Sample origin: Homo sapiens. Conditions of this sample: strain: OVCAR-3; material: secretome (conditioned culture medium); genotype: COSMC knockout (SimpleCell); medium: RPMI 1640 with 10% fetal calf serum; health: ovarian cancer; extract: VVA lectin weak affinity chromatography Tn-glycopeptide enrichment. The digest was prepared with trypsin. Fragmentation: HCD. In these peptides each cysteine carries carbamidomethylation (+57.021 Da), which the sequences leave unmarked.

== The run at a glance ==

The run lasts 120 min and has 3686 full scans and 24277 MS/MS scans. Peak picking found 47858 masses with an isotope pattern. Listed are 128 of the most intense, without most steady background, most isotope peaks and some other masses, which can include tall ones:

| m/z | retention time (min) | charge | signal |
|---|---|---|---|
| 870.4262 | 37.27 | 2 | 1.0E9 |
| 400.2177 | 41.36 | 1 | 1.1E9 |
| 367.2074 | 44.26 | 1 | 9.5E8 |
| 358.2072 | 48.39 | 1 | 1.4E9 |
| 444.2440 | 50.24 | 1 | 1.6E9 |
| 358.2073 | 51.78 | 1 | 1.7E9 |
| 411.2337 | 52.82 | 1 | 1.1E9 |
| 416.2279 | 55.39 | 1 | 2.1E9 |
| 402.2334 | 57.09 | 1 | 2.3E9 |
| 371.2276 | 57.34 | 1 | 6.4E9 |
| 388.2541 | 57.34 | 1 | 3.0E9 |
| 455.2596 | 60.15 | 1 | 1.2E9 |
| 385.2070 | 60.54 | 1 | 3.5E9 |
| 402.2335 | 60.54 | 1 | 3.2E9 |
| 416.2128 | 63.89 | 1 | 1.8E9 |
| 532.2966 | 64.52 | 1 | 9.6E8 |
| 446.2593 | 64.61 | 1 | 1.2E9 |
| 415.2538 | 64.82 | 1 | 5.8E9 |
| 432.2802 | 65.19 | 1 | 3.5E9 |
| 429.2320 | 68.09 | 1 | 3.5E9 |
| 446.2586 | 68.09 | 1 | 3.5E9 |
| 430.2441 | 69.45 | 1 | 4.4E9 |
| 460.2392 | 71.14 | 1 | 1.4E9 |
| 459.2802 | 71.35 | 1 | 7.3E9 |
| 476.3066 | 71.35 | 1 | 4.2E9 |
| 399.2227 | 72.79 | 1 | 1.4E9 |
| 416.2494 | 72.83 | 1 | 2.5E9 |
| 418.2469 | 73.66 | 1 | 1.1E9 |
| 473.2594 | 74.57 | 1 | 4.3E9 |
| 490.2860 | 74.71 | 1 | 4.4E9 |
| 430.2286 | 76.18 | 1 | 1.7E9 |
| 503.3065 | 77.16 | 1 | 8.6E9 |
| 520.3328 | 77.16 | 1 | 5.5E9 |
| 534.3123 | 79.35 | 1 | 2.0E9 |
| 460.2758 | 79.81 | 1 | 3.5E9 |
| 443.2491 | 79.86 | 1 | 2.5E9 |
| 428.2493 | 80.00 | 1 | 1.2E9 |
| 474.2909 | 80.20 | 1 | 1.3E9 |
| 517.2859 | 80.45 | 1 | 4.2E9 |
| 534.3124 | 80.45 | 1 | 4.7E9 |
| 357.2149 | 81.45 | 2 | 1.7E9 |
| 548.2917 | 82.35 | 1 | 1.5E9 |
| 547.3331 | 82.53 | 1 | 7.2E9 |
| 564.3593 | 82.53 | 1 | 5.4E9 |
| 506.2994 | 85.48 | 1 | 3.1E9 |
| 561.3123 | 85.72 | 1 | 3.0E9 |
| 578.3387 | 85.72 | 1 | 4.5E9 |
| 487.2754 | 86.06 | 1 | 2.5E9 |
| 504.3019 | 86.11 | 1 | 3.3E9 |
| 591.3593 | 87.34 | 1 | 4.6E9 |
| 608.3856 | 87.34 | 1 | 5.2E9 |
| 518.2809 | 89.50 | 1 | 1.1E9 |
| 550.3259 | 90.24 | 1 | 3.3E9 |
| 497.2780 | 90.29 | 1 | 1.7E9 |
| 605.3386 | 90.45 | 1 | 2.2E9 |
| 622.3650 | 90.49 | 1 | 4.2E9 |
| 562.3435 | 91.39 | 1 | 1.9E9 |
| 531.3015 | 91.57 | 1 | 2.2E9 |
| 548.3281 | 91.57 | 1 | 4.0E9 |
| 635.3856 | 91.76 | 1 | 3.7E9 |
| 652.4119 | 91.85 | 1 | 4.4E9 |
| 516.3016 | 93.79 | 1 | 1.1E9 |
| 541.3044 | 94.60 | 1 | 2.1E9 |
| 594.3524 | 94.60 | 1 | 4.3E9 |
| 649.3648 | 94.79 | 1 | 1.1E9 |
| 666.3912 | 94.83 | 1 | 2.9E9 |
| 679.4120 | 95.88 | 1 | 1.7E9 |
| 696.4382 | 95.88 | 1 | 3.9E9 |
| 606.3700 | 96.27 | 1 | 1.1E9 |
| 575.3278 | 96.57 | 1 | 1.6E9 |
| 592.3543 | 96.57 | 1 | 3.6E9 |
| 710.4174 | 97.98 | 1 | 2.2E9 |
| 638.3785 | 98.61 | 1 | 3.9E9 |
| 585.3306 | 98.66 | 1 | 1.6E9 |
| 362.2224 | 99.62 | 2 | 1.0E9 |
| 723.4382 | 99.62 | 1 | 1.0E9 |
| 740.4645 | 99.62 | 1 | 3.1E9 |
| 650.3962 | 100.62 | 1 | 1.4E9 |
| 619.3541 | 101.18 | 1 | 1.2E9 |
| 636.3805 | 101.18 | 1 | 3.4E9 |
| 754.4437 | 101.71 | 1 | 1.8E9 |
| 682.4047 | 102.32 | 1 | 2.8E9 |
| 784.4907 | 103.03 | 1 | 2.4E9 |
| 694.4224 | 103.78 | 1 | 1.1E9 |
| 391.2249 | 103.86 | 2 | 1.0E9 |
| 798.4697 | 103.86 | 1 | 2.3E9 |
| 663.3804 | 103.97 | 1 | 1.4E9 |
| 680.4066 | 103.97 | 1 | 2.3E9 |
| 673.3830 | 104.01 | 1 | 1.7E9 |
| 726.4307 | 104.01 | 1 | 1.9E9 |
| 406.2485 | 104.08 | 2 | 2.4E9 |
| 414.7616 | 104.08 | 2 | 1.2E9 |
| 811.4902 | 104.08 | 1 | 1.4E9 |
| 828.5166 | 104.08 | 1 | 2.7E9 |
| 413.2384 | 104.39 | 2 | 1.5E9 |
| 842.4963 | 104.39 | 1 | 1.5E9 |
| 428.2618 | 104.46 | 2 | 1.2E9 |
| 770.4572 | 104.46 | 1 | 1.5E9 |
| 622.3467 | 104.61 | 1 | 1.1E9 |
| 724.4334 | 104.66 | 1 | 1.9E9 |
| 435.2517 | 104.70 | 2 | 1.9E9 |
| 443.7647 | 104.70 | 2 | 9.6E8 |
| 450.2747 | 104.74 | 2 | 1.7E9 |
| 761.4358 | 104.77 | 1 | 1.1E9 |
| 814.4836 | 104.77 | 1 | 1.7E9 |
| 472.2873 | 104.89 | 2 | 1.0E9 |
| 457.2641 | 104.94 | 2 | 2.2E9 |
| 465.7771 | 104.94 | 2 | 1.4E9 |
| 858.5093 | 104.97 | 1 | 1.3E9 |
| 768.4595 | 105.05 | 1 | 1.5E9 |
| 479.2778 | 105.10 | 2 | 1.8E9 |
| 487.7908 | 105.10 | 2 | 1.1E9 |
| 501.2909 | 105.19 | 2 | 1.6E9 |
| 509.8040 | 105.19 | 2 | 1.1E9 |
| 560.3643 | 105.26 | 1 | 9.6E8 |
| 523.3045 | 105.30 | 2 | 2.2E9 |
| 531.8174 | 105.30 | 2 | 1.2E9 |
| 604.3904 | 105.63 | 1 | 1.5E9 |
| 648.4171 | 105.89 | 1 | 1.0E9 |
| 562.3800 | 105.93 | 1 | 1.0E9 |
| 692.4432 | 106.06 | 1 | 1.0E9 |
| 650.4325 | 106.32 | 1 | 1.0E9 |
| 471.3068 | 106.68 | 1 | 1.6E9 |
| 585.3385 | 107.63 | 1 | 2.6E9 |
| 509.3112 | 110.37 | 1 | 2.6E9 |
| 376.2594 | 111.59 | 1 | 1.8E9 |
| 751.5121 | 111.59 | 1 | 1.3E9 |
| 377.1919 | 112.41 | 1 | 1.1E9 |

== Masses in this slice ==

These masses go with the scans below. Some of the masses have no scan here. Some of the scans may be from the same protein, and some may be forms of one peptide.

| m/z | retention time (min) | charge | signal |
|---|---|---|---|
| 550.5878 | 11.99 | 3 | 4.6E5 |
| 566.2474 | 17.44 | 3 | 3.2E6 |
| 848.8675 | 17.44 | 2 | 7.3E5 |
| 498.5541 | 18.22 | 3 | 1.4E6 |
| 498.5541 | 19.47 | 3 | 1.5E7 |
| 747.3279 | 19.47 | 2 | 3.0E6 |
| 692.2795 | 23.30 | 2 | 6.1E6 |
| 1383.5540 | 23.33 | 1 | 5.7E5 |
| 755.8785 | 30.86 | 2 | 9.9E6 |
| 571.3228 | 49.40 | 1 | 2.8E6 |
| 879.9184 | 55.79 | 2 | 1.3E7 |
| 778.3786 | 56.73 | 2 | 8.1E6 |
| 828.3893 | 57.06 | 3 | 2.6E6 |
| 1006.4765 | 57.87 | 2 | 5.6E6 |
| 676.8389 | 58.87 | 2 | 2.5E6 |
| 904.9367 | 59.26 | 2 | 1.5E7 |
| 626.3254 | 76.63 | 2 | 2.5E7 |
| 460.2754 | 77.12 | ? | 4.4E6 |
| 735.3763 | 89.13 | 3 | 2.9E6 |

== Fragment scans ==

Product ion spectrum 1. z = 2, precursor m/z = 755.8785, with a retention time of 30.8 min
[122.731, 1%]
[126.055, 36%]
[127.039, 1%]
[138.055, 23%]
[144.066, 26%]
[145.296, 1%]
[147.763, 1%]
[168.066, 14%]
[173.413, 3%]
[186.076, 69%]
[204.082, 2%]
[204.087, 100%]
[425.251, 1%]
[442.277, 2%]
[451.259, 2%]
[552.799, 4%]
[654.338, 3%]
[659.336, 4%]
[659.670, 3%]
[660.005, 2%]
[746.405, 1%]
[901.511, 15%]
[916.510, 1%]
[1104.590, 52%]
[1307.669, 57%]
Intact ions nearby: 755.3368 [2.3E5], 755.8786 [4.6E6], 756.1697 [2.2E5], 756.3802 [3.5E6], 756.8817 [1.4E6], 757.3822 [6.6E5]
Candidates, best first: no reliable match

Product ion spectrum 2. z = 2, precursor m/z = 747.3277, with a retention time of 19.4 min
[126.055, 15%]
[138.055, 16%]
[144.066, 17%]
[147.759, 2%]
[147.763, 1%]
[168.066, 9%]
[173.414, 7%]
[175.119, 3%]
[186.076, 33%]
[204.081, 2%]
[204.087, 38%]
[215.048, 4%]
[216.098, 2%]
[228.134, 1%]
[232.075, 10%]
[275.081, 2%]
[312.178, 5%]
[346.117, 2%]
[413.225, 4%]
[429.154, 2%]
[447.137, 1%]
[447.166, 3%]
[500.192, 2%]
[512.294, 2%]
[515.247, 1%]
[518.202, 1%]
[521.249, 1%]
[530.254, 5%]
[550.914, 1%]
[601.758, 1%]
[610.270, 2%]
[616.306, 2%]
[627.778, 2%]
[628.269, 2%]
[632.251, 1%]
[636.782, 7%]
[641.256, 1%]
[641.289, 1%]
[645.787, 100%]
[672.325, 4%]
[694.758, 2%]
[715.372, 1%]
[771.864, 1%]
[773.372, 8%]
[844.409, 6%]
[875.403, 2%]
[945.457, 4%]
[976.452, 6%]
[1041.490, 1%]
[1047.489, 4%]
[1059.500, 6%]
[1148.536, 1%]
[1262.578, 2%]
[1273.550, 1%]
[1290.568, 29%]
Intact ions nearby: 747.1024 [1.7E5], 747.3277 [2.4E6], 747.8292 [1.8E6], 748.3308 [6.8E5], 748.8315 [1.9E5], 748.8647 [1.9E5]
Candidates, best first: {"ACNTATCVTHR with O-linked sugar of composition HexNAc1 (+203.079 Da) (unlocalised)": "90%"}
Peaks accounted for:
| m/z | ion |
|---|---|
| 175.119 | y1 |
| 312.178 | y2 |
| 413.225 | y3 |
| 512.294 | y4 |
| 672.325 | y5 |
| 773.372 | y6 |
| 844.409 | y7 |
| 945.457 | y8 |
| 1059.500 | y9 |
| 530.254 | y9(2+) |
| 610.270 | y10(2+) |
| 232.075 | b2 |
| 346.117 | b3 |
| 447.166 | b4 |
| 518.202 | b5 |
| 1041.490 | y9-18 |
| 521.249 | y9-18(2+) |
| 601.758 | y10-17(2+) |
| 429.154 | b4-18 |
| 500.192 | b5-18 |
| 204.081 | a2 |
| 138.055 | HexNAc fragment oxonium |
| 144.066 | HexNAc fragment oxonium |
| 168.066 | HexNAc-2H2O oxonium |
| 186.076 | HexNAc-H2O oxonium |
| 204.087 | HexNAc oxonium |
| 645.787 | Y0(2+) |
| 1290.568 | Y0 |
| 216.098 | int NT |
| 275.081 | int CN |

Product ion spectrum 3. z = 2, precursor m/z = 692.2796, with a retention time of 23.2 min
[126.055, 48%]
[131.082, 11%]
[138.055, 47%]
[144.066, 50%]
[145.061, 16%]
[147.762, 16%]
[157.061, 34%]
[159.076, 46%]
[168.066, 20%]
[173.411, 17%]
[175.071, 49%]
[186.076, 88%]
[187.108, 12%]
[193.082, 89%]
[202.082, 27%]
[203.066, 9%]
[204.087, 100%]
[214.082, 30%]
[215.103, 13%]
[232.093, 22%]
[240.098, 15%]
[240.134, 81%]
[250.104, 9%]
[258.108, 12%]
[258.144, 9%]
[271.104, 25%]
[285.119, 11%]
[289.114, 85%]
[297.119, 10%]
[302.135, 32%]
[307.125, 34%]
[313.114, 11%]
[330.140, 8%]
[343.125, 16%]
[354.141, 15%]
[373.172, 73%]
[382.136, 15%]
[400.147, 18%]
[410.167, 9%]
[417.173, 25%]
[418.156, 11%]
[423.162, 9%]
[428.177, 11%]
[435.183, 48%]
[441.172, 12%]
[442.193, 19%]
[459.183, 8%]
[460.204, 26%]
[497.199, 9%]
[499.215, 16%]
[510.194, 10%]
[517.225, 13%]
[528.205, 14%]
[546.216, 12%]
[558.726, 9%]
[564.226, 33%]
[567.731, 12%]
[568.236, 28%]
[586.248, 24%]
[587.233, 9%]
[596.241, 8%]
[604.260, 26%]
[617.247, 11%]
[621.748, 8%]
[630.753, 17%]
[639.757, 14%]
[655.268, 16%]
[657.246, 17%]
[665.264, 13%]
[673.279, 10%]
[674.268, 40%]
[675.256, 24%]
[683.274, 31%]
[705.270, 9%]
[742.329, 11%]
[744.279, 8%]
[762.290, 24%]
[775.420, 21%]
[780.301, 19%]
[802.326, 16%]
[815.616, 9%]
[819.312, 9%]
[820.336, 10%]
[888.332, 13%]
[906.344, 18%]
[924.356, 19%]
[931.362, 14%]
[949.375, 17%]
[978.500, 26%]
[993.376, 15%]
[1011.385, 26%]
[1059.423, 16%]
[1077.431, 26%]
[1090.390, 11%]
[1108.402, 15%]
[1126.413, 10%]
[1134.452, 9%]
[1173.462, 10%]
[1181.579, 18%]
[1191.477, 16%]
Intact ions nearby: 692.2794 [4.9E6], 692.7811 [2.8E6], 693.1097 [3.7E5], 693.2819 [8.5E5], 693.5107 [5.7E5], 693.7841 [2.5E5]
Candidates, best first: {"ASVDSGSSEEQGGSS": "99%"}
Peaks accounted for:
| m/z | ion |
|---|---|
| 193.082 | y2 |
| 250.104 | y3 |
| 307.125 | y4 |
| 435.183 | y5 |
| 564.226 | y6 |
| 780.301 | y8 |
| 924.356 | y10 |
| 1011.385 | y11 |
| 1126.413 | y12 |
| 159.076 | b2 |
| 258.144 | b3 |
| 373.172 | b4 |
| 460.204 | b5 |
| 517.225 | b6 |
| 604.260 | b7 |
| 820.336 | b9 |
| 949.375 | b10 |
| 1077.431 | b11 |
| 1134.452 | b12 |
| 1191.477 | b13 |
| 175.071 | y2-18 |
| 232.093 | y3-18 |
| 289.114 | y4-18 |
| 417.173 | y5-18 |
| 418.156 | y5-17 |
| 546.216 | y6-18 |
| 675.256 | y7-18 |
| 762.290 | y8-18 |
| 906.344 | y10-18 |
| 993.376 | y11-18 |
| 1108.402 | y12-18 |
| 240.134 | b3-18 |
| 442.193 | b5-18 |
| 499.215 | b6-18 |
| 586.248 | b7-18 |
| 673.279 | b8-18 |
| 802.326 | b9-18 |
| 931.362 | b10-18 |
| 1059.423 | b11-18 |
| 1173.462 | b13-18 |
| 131.082 | a2 |
| 683.274 | precursor-18(2+) |
| 145.061 | int SG |
| 187.108 | int SV |
| 202.082 | int GGS |
| 203.066 | int DS |
| 215.103 | int VD |
| 240.098 | int EQ-18 |
| 258.108 | int EQ |
| 302.135 | int SVD |
| 330.140 | int QGGS |

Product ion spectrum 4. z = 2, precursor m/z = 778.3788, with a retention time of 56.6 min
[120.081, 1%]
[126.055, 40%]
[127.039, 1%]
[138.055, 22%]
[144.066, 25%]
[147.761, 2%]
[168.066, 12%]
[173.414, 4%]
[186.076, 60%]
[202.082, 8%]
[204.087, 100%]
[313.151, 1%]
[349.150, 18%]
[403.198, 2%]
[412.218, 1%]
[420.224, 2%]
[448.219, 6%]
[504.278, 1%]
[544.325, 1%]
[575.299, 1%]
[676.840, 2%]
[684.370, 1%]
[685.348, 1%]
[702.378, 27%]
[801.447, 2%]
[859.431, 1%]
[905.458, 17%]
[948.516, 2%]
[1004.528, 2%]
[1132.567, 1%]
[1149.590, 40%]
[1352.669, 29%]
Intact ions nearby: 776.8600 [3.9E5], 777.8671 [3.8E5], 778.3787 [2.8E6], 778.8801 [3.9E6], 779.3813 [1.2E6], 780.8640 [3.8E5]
Candidates, best first: {"SNFVPTNVGSK with O-linked sugar of composition HexNAc2 (+406.159 Da) (unlocalised)": "90%"}
Peaks accounted for:
| m/z | ion |
|---|---|
| 504.278 | y5 |
| 702.378 | y7 |
| 801.447 | y8 |
| 948.516 | y9 |
| 202.082 | b2 |
| 349.150 | b3 |
| 448.219 | b4 |
| 859.431 | b8 |
| 684.370 | y7-18 |
| 685.348 | y7-17 |
| 420.224 | a4 |
| 138.055 | HexNAc fragment oxonium |
| 144.066 | HexNAc fragment oxonium |
| 168.066 | HexNAc-2H2O oxonium |
| 186.076 | HexNAc-H2O oxonium |
| 204.087 | HexNAc oxonium |
| 575.299 | Y0(2+) |
| 676.840 | Y1(2+) |
| 1149.590 | Y0 |
| 1352.669 | Y1 |
| 313.151 | int PTN |
| 412.218 | int VPTN |
| 120.081 | F immonium |

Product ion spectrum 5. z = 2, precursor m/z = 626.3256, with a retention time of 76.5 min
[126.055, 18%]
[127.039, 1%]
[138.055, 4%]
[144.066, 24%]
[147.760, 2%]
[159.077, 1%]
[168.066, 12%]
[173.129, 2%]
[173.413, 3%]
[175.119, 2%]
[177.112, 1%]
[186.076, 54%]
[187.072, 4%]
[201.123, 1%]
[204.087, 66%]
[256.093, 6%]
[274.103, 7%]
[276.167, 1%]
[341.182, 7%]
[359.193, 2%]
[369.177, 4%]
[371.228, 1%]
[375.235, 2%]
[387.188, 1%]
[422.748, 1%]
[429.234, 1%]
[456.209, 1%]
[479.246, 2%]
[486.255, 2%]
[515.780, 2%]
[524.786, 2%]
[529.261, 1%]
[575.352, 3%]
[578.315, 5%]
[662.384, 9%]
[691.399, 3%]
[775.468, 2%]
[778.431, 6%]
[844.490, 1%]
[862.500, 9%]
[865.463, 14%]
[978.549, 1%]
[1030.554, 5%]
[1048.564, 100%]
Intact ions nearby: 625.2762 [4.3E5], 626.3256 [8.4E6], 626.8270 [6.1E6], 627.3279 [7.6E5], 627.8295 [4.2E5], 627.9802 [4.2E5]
Candidates, best first: {"ADSLSSLVT[+203.0794]R": "85%", "anything else": "15%"}
Peaks accounted for:
| m/z | ion |
|---|---|
| 175.119 | y1 |
| 479.246 | y2 |
| 578.315 | y3 |
| 691.399 | y4 |
| 778.431 | y5 |
| 865.463 | y6 |
| 978.549 | y7 |
| 187.072 | b2 |
| 274.103 | b3 |
| 387.188 | b4 |
| 256.093 | b3-18 |
| 369.177 | b4-18 |
| 456.209 | b5-18 |
| 159.077 | a2 |
| 359.193 | a4 |
| 173.129 | int SL-28 |
| 201.123 | int SL |

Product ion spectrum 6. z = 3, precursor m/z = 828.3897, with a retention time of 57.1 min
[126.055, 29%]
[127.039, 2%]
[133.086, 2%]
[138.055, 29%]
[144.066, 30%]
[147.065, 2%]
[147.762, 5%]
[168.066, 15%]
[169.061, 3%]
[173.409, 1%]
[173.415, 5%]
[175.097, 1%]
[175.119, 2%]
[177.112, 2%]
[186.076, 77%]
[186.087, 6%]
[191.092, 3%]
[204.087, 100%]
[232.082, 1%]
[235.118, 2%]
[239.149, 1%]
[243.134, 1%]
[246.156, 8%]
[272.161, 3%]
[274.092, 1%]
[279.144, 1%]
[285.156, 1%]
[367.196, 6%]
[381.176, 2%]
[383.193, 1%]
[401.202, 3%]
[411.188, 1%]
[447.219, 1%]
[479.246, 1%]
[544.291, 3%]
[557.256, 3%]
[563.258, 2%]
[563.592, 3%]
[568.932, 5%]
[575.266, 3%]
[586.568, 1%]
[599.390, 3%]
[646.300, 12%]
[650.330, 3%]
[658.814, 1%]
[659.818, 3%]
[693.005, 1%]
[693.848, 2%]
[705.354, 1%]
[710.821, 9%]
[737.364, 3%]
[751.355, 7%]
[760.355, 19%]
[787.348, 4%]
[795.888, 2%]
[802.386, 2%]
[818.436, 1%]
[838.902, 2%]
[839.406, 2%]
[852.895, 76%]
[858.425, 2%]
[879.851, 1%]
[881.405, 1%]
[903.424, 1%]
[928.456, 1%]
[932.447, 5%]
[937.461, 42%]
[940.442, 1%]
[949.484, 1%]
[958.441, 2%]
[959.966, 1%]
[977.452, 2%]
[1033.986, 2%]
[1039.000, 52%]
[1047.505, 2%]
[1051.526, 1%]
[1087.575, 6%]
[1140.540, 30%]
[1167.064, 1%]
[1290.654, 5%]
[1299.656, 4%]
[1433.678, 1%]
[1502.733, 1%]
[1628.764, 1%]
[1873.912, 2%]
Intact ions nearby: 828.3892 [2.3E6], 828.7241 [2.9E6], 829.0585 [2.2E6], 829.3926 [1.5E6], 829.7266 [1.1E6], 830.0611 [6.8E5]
Candidates, best first: {"SALESSPDPATLSKEDAR with O-linked sugar of composition HexNAc3 (+609.238 Da); the site is not settled": "90%"}
Peaks accounted for:
| m/z | ion |
|---|---|
| 175.119 | y1 |
| 246.156 | y2 |
| 705.354 | y6 |
| 818.436 | y7 |
| 1087.575 | y10 |
| 544.291 | y10(2+) |
| 1299.656 | y12 |
| 650.330 | y12(2+) |
| 693.848 | y13(2+) |
| 737.364 | y14(2+) |
| 858.425 | y16(2+) |
| 272.161 | b3 |
| 401.202 | b4 |
| 575.266 | b6 |
| 787.348 | b8 |
| 1628.764 | b16 |
| 383.193 | b4-18 |
| 557.256 | b6-18 |
| 138.055 | HexNAc fragment oxonium |
| 144.066 | HexNAc fragment oxonium |
| 168.066 | HexNAc-2H2O oxonium |
| 186.076 | HexNAc-H2O oxonium |
| 204.087 | HexNAc oxonium |
| 693.005 | Y1(3+) |
| 937.461 | Y0(2+) |
| 1039.000 | Y1(2+) |
| 1873.912 | Y0 |
| 243.134 | int LE |
| 381.176 | int PDPA |

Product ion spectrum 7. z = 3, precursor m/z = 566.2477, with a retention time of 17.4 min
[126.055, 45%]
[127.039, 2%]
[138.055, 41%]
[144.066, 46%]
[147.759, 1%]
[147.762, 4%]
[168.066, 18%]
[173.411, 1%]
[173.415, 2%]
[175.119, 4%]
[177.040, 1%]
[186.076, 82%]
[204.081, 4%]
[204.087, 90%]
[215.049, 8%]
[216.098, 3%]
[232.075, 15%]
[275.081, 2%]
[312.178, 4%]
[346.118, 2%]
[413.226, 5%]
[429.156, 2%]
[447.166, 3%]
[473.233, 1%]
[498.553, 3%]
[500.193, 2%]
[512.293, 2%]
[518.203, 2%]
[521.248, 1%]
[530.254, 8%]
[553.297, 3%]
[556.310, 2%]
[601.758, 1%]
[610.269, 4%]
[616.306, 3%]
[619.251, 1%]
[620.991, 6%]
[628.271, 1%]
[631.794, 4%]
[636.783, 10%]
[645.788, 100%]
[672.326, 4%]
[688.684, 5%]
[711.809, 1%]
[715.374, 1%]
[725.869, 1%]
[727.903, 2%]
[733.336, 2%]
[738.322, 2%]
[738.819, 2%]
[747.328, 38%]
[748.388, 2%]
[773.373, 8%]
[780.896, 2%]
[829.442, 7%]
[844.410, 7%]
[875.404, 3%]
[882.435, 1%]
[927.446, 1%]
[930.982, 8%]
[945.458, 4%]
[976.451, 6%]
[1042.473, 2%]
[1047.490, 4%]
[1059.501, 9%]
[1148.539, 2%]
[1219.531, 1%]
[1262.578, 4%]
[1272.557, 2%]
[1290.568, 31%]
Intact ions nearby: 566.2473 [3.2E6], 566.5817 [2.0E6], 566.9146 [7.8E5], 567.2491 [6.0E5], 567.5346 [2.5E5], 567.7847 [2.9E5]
Candidates, best first: {"ACNTATCVTHR + O-linked sugar of composition HexNAc2 (+406.159 Da) (site open)": "90%"}
Peaks accounted for:
| m/z | ion |
|---|---|
| 175.119 | y1 |
| 312.178 | y2 |
| 413.226 | y3 |
| 512.293 | y4 |
| 672.326 | y5 |
| 773.373 | y6 |
| 844.410 | y7 |
| 945.458 | y8 |
| 473.233 | y8(2+) |
| 1059.501 | y9 |
| 530.254 | y9(2+) |
| 1219.531 | y10 |
| 610.269 | y10(2+) |
| 232.075 | b2 |
| 346.118 | b3 |
| 447.166 | b4 |
| 518.203 | b5 |
| 619.251 | b6 |
| 927.446 | y8-18 |
| 1042.473 | y9-17 |
| 521.248 | y9-18(2+) |
| 601.758 | y10-17(2+) |
| 429.156 | b4-18 |
| 500.193 | b5-18 |
| 204.081 | a2 |
| 138.055 | HexNAc fragment oxonium |
| 144.066 | HexNAc fragment oxonium |
| 168.066 | HexNAc-2H2O oxonium |
| 186.076 | HexNAc-H2O oxonium |
| 204.087 | HexNAc oxonium |
| 498.553 | Y1(3+) |
| 645.788 | Y0(2+) |
| 747.328 | Y1(2+) |
| 1290.568 | Y0 |
| 216.098 | int NT |
| 275.081 | int CN |

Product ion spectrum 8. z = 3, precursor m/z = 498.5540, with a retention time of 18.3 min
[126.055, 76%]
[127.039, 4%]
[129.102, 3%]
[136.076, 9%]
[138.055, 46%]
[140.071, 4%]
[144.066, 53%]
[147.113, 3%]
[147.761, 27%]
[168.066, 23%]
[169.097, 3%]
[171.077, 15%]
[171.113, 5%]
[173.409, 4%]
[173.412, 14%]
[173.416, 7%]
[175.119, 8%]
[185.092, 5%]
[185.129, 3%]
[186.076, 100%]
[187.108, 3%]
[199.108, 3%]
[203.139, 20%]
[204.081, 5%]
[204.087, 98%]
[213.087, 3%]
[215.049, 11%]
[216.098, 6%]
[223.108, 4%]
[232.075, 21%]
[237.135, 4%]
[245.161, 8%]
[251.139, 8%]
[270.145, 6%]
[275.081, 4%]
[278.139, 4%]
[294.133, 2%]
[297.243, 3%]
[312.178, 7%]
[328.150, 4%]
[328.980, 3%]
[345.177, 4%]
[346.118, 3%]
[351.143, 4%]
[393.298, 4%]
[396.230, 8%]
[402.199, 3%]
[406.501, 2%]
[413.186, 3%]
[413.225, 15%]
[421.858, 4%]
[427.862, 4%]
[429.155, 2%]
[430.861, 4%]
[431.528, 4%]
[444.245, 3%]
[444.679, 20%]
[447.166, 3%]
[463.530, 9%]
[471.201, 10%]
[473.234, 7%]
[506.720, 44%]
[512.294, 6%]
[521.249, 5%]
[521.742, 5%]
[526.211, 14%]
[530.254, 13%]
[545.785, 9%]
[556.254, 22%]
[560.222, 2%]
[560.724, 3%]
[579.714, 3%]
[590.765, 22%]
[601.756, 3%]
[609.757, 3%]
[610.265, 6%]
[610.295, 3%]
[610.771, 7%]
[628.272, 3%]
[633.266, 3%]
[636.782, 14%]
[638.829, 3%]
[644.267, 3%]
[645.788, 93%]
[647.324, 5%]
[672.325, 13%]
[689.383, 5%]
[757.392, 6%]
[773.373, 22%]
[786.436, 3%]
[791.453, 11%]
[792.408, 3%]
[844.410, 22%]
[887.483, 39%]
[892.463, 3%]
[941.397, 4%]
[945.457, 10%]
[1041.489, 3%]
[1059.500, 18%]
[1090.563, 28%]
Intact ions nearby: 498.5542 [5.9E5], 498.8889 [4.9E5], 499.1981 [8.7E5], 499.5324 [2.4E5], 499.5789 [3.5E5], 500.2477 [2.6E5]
Candidates, best first: {"ACNTATCVTHR, carrying O-linked sugar of composition HexNAc1 (+203.079 Da) at an undetermined site": "90%"}
Peaks accounted for:
| m/z | ion |
|---|---|
| 175.119 | y1 |
| 312.178 | y2 |
| 413.225 | y3 |
| 512.294 | y4 |
| 672.325 | y5 |
| 773.373 | y6 |
| 844.410 | y7 |
| 945.457 | y8 |
| 473.234 | y8(2+) |
| 1059.500 | y9 |
| 530.254 | y9(2+) |
| 610.265 | y10(2+) |
| 232.075 | b2 |
| 346.118 | b3 |
| 447.166 | b4 |
| 328.150 | y5-17(2+) |
| 1041.489 | y9-18 |
| 521.249 | y9-18(2+) |
| 521.742 | y9-17(2+) |
| 601.756 | y10-17(2+) |
| 429.155 | b4-18 |
| 204.081 | a2 |
| 138.055 | HexNAc fragment oxonium |
| 144.066 | HexNAc fragment oxonium |
| 168.066 | HexNAc-2H2O oxonium |
| 186.076 | HexNAc-H2O oxonium |
| 204.087 | HexNAc oxonium |
| 430.861 | Y0(3+) |
| 645.788 | Y0(2+) |
| 216.098 | int NT |
| 275.081 | int CN |
| 610.771 | y10(2+) M+1 |

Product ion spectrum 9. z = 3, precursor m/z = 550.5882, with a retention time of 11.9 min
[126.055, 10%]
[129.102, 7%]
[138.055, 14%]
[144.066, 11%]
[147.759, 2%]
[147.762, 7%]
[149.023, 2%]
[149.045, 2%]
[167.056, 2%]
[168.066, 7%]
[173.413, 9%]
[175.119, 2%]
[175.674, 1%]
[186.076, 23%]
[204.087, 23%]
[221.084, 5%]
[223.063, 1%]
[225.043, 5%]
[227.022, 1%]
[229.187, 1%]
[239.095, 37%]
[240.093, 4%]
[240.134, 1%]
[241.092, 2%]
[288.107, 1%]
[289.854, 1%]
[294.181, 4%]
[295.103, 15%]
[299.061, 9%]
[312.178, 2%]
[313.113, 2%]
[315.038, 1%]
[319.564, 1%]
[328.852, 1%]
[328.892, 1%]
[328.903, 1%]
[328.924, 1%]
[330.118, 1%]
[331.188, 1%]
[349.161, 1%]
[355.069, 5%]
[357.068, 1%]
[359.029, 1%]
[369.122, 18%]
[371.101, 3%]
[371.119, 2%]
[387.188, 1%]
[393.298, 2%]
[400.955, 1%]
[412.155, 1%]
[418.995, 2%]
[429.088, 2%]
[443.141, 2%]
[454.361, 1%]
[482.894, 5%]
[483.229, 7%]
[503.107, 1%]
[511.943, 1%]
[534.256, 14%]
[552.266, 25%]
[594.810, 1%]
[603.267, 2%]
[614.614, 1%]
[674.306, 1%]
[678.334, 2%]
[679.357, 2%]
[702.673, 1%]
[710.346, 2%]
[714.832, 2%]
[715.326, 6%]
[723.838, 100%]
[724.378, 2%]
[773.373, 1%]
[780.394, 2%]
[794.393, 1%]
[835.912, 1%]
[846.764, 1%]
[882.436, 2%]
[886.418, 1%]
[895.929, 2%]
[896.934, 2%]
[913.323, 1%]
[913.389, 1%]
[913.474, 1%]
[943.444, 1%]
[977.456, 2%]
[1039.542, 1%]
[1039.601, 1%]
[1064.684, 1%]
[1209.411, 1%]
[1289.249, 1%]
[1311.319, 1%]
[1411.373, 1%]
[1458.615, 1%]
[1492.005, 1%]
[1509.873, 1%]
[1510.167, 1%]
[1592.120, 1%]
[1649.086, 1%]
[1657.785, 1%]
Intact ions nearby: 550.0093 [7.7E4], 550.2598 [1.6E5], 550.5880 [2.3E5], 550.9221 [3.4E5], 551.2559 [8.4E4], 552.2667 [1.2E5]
Candidates, best first: not identified

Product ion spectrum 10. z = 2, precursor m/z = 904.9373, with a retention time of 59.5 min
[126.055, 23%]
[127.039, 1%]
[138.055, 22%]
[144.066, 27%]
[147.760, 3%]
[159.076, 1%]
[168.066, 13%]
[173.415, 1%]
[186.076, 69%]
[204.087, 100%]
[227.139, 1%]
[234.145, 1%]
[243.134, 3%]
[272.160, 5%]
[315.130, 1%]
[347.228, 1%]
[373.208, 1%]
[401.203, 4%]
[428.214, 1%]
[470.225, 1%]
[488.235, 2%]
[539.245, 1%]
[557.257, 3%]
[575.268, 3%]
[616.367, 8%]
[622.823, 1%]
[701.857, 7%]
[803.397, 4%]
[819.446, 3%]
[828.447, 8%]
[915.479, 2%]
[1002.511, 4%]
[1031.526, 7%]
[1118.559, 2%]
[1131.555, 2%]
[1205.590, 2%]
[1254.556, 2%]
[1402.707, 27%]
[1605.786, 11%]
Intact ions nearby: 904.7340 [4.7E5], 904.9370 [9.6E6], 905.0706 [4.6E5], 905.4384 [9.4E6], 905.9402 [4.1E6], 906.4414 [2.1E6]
Candidates, best first: {"SALESSPDPATLSK plus O-linked sugar of composition HexNAc2 (+406.159 Da), site not determined": "90%"}
Peaks accounted for:
| m/z | ion |
|---|---|
| 234.145 | y2 |
| 347.228 | y3 |
| 616.367 | y6 |
| 828.447 | y8 |
| 915.479 | y9 |
| 1002.511 | y10 |
| 1131.555 | y11 |
| 622.823 | y12(2+) |
| 159.076 | b2 |
| 272.160 | b3 |
| 401.203 | b4 |
| 488.235 | b5 |
| 575.268 | b6 |
| 470.225 | b5-18 |
| 557.257 | b6-18 |
| 373.208 | a4 |
| 138.055 | HexNAc fragment oxonium |
| 144.066 | HexNAc fragment oxonium |
| 168.066 | HexNAc-2H2O oxonium |
| 186.076 | HexNAc-H2O oxonium |
| 204.087 | HexNAc oxonium |
| 701.857 | Y0(2+) |
| 803.397 | Y1(2+) |
| 1402.707 | Y0 |
| 1605.786 | Y1 |
| 243.134 | int LE |

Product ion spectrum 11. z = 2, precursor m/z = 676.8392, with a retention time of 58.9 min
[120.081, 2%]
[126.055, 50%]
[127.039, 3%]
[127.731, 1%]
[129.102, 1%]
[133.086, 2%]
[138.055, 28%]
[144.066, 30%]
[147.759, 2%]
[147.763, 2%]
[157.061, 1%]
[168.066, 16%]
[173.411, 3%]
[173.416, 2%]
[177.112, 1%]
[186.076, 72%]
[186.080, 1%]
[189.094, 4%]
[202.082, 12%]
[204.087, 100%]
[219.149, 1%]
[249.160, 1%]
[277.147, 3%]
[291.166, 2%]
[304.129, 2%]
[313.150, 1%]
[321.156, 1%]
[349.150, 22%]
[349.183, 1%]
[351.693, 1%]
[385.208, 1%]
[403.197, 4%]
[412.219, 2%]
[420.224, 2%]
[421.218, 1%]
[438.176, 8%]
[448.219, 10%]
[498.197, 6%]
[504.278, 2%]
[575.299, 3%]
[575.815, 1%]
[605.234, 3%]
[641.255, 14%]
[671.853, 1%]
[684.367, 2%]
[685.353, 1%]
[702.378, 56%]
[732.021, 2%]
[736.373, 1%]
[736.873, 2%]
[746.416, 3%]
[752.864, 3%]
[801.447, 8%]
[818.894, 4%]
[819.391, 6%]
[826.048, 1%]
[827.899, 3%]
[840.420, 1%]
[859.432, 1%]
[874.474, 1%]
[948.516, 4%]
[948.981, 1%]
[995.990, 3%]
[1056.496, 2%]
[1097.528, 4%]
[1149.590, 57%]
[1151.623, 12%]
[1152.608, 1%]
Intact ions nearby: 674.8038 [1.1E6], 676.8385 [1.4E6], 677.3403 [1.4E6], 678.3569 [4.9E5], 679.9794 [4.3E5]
Candidates, best first: {"SNFVPTNVGSK + O-linked sugar of composition HexNAc1 (+203.079 Da) (site open)": "90%"}
Peaks accounted for:
| m/z | ion |
|---|---|
| 291.166 | y3 |
| 504.278 | y5 |
| 702.378 | y7 |
| 351.693 | y7(2+) |
| 801.447 | y8 |
| 948.516 | y9 |
| 202.082 | b2 |
| 349.150 | b3 |
| 448.219 | b4 |
| 859.432 | b8 |
| 129.102 | y1-18 |
| 684.367 | y7-18 |
| 685.353 | y7-17 |
| 321.156 | a3 |
| 420.224 | a4 |
| 138.055 | HexNAc fragment oxonium |
| 144.066 | HexNAc fragment oxonium |
| 168.066 | HexNAc-2H2O oxonium |
| 186.076 | HexNAc-H2O oxonium |
| 204.087 | HexNAc oxonium |
| 575.299 | Y0(2+) |
| 1149.590 | Y0 |
| 313.150 | int PTN |
| 412.219 | int VPTN |
| 120.081 | F immonium |

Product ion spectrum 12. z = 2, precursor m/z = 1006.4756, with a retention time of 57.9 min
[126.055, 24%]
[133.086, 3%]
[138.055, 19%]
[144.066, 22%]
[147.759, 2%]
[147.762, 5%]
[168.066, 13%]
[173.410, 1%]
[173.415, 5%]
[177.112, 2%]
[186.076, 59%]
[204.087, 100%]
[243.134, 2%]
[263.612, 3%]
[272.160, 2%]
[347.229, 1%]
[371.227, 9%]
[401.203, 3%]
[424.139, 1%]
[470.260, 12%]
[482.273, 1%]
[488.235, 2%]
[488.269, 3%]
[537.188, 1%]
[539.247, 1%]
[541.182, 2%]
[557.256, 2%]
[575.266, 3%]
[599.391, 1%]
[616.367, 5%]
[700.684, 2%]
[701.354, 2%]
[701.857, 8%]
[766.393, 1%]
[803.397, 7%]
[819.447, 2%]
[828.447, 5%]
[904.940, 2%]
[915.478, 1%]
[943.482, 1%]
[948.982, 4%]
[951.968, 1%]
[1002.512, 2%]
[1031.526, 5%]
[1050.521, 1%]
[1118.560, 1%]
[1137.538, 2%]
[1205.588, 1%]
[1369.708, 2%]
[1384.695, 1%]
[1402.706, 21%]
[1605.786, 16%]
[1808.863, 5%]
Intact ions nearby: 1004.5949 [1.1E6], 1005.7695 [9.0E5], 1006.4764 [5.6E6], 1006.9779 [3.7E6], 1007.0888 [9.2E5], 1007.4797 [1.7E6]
Candidates, best first: {"SALESSPDPATLSK with O-linked sugar of composition HexNAc3 (+609.238 Da); the site is not settled": "90%"}
Peaks accounted for:
| m/z | ion |
|---|---|
| 347.229 | y3 |
| 616.367 | y6 |
| 828.447 | y8 |
| 915.478 | y9 |
| 1002.512 | y10 |
| 272.160 | b3 |
| 401.203 | b4 |
| 488.235 | b5 |
| 575.266 | b6 |
| 557.256 | b6-18 |
| 138.055 | HexNAc fragment oxonium |
| 144.066 | HexNAc fragment oxonium |
| 168.066 | HexNAc-2H2O oxonium |
| 186.076 | HexNAc-H2O oxonium |
| 204.087 | HexNAc oxonium |
| 701.857 | Y0(2+) |
| 803.397 | Y1(2+) |
| 1402.706 | Y0 |
| 1605.786 | Y1 |
| 243.134 | int LE |
| 470.260 | int PATLS |

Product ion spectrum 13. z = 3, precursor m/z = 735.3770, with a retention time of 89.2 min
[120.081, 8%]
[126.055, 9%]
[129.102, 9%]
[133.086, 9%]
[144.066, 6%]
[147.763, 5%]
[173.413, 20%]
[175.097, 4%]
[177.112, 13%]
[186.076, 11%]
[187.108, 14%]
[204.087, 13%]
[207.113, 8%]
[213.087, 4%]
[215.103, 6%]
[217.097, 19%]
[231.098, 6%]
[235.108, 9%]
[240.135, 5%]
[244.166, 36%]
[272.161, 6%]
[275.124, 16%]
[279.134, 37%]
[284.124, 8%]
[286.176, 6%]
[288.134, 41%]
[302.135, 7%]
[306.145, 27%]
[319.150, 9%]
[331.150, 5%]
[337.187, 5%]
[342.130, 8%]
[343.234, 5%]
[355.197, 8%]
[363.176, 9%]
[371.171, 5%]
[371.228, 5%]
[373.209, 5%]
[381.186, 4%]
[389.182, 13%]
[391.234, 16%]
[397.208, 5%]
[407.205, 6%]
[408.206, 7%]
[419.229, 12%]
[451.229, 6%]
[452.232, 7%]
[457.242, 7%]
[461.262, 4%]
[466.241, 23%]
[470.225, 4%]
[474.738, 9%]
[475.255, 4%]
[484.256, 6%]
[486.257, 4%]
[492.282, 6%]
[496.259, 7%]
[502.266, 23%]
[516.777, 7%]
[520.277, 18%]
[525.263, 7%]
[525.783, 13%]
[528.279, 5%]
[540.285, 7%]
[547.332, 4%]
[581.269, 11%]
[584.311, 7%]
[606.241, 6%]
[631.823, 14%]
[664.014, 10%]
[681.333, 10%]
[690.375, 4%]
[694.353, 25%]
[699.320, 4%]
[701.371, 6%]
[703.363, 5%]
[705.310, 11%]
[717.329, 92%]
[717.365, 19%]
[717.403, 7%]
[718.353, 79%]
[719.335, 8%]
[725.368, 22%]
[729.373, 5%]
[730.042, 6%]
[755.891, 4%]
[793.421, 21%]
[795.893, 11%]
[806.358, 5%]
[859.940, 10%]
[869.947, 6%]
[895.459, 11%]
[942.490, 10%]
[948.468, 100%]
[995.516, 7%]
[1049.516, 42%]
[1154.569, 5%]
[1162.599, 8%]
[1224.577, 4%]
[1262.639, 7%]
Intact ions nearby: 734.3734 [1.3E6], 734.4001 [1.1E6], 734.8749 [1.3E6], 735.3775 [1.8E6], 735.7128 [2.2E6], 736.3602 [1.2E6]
Candidates, best first: {"DVSLAKADAAPDEKVLDSGFR": "99%"}
Peaks accounted for:
| m/z | ion |
|---|---|
| 466.241 | y4 |
| 581.269 | y5 |
| 694.353 | y6 |
| 793.421 | y7 |
| 461.262 | y8(2+) |
| 525.783 | y9(2+) |
| 1262.639 | y11 |
| 631.823 | y11(2+) |
| 795.893 | y15(2+) |
| 859.940 | y16(2+) |
| 895.459 | y17(2+) |
| 995.516 | y19(2+) |
| 664.014 | y19(3+) |
| 215.103 | b2 |
| 302.135 | b3 |
| 486.257 | b5 |
| 942.490 | b10 |
| 520.277 | b11(2+) |
| 1154.569 | b12 |
| 755.891 | b15(2+) |
| 869.947 | b17(2+) |
| 516.777 | y9-18(2+) |
| 284.124 | b3-18 |
| 187.108 | a2 |
| 729.373 | precursor-18(3+) |
| 240.135 | int AAP |
| 272.161 | int SLA |
| 342.130 | int PDE |
| 371.228 | int VSLA |
| 470.225 | int PDEK |
| 120.081 | F immonium |

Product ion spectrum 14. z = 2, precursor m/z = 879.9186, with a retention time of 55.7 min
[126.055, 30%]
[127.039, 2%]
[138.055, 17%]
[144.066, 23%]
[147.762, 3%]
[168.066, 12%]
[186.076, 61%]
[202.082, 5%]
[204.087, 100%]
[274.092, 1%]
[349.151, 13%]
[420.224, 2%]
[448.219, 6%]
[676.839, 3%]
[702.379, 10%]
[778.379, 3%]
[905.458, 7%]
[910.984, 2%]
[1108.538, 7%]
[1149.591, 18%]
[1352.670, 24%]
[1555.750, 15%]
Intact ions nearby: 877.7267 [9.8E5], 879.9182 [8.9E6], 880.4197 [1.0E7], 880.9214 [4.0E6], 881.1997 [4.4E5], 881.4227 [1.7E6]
Candidates, best first: unassigned

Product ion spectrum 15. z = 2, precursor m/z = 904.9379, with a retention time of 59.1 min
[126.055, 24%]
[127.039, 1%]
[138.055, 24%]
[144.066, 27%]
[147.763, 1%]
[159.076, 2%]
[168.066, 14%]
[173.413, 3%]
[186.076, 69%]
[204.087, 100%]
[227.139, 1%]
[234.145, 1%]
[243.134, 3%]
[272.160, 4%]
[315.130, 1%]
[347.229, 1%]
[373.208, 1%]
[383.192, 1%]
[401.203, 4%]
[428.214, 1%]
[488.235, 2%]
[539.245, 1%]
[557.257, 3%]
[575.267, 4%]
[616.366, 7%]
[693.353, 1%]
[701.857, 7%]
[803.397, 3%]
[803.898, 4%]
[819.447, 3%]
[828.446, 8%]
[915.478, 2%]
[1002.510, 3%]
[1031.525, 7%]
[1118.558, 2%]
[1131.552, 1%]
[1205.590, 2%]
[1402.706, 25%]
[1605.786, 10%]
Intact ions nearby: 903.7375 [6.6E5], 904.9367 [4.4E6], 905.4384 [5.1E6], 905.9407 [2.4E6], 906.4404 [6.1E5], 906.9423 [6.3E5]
Candidates, best first: {"SALESSPDPATLSK with O-linked sugar of composition HexNAc2 (+406.159 Da) (unlocalised)": "90%"}
Peaks accounted for:
| m/z | ion |
|---|---|
| 234.145 | y2 |
| 347.229 | y3 |
| 616.366 | y6 |
| 828.446 | y8 |
| 915.478 | y9 |
| 1002.510 | y10 |
| 1131.552 | y11 |
| 159.076 | b2 |
| 272.160 | b3 |
| 401.203 | b4 |
| 488.235 | b5 |
| 575.267 | b6 |
| 383.192 | b4-18 |
| 557.257 | b6-18 |
| 373.208 | a4 |
| 138.055 | HexNAc fragment oxonium |
| 144.066 | HexNAc fragment oxonium |
| 168.066 | HexNAc-2H2O oxonium |
| 186.076 | HexNAc-H2O oxonium |
| 204.087 | HexNAc oxonium |
| 701.857 | Y0(2+) |
| 803.397 | Y1(2+) |
| 1402.706 | Y0 |
| 1605.786 | Y1 |
| 243.134 | int LE |
| 803.898 | Y1(2+) M+1 |

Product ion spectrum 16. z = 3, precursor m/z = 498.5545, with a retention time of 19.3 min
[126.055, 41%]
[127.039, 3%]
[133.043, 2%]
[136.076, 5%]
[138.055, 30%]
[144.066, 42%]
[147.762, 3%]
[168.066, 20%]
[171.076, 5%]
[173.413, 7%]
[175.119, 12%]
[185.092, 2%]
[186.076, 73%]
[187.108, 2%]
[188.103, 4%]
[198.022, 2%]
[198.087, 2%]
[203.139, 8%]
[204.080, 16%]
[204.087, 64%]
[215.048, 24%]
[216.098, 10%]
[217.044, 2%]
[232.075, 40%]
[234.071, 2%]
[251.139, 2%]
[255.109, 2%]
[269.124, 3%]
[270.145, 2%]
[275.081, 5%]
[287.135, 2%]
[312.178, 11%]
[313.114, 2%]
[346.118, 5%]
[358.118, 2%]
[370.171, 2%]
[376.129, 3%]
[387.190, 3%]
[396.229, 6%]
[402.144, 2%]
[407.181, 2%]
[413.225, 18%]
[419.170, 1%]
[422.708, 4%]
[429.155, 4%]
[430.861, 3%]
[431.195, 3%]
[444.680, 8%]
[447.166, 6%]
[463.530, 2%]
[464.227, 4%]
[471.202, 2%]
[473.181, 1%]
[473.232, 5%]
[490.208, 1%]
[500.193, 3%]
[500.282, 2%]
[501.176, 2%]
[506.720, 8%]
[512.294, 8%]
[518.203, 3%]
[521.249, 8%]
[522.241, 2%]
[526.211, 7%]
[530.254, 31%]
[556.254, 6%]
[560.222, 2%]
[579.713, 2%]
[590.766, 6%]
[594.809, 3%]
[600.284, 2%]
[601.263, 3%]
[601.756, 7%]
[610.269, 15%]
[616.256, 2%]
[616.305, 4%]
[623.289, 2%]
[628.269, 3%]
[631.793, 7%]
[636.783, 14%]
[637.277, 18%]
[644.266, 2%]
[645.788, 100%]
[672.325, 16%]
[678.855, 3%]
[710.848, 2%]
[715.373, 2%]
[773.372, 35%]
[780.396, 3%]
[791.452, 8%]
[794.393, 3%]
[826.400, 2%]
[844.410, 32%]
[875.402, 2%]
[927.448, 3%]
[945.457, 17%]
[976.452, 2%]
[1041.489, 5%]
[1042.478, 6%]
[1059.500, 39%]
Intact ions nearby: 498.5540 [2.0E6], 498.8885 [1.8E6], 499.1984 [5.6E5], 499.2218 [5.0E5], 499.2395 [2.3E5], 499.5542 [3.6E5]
Candidates, best first: {"ACNTATCVTHR and O-linked sugar of composition HexNAc1 (+203.079 Da), position not fixed by the fragments": "90%"}
Peaks accounted for:
| m/z | ion |
|---|---|
| 175.119 | y1 |
| 312.178 | y2 |
| 413.225 | y3 |
| 512.294 | y4 |
| 672.325 | y5 |
| 773.372 | y6 |
| 387.190 | y6(2+) |
| 844.410 | y7 |
| 422.708 | y7(2+) |
| 945.457 | y8 |
| 473.232 | y8(2+) |
| 1059.500 | y9 |
| 530.254 | y9(2+) |
| 610.269 | y10(2+) |
| 407.181 | y10(3+) |
| 232.075 | b2 |
| 346.118 | b3 |
| 447.166 | b4 |
| 518.203 | b5 |
| 826.400 | y7-18 |
| 927.448 | y8-18 |
| 464.227 | y8-18(2+) |
| 1041.489 | y9-18 |
| 1042.478 | y9-17 |
| 521.249 | y9-18(2+) |
| 601.263 | y10-18(2+) |
| 601.756 | y10-17(2+) |
| 429.155 | b4-18 |
| 500.193 | b5-18 |
| 501.176 | b5-17 |
| 204.080 | a2 |
| 419.170 | a4 |
| 490.208 | a5 |
| 138.055 | HexNAc fragment oxonium |
| 144.066 | HexNAc fragment oxonium |
| 168.066 | HexNAc-2H2O oxonium |
| 186.076 | HexNAc-H2O oxonium |
| 204.087 | HexNAc oxonium |
| 430.861 | Y0(3+) |
| 645.788 | Y0(2+) |
| 188.103 | int NT-28 |
| 198.087 | int NT-18 |
| 216.098 | int NT |
| 269.124 | int NTA-18 |
| 275.081 | int CN |
| 287.135 | int NTA |
| 358.118 | int CNT-18 |
| 376.129 | int CNT |
| 133.043 | C(cam) immonium |
| 431.195 | Y0(3+) M+1 |

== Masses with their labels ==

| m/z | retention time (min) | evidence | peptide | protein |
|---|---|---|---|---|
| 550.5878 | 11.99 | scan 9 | unknown | - |
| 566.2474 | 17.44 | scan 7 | ACNTATCVTHR plus O-linked sugar of composition HexNAc2 (+406.159 Da), site not determined | CALCB |
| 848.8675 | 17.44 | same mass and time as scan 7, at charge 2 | ACNTATCVTHR and O-linked sugar of composition HexNAc2 (+406.159 Da), position not fixed by the fragments | CALCB |
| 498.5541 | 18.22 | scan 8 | ACNTATCVTHR and O-linked sugar of composition HexNAc1 (+203.079 Da), position not fixed by the fragments | CALCB |
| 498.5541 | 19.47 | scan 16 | ACNTATCVTHR with O-linked sugar of composition HexNAc1 (+203.079 Da) (unlocalised) | CALCB |
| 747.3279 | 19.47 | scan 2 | ACNTATCVTHR with O-linked sugar of composition HexNAc1 (+203.079 Da) (unlocalised) | CALCB |
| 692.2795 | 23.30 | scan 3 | ASVDSGSSEEQGGSS | PIGR |
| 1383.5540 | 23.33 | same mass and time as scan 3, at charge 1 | ASVDSGSSEEQGGSS | PIGR |
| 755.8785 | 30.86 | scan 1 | unknown | - |
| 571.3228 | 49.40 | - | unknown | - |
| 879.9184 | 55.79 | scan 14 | unknown | - |
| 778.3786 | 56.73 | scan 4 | SNFVPTNVGSK with O-linked sugar of composition HexNAc2 (+406.159 Da) (unlocalised) | CALCB |
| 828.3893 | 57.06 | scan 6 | SALESSPDPATLSKEDAR + O-linked sugar of composition HexNAc3 (+609.238 Da) (site open) | CALCB |
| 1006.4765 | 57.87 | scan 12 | SALESSPDPATLSK with O-linked sugar of composition HexNAc3 (+609.238 Da) (unlocalised) | CALCB |
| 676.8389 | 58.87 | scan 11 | SNFVPTNVGSK plus O-linked sugar of composition HexNAc1 (+203.079 Da), site not determined | CALCB |
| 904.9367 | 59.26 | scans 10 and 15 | SALESSPDPATLSK and O-linked sugar of composition HexNAc2 (+406.159 Da), position not fixed by the fragments | CALCB |
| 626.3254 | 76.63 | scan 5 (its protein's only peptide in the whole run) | ADSLSSLVT[+203.0794]R | LAMC2 (rests on one peptide) |
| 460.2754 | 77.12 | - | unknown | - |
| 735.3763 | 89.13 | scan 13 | DVSLAKADAAPDEKVLDSGFR | PIGR |

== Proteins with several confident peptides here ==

- Scans 2, 4, 6, 7, 8, 10, 11, 12, 15 and 16: 4 peptides of Calcitonin gene-related peptide 2 (CALCB, P10092). These scans cover residues 30-47, 82-92 and 106-116 of its 127 residues.
- Scans 3 and 13: 2 peptides of Polymeric immunoglobulin receptor (PIGR, P01833). These scans cover residues 572-592 and 623-637 of its 764 residues.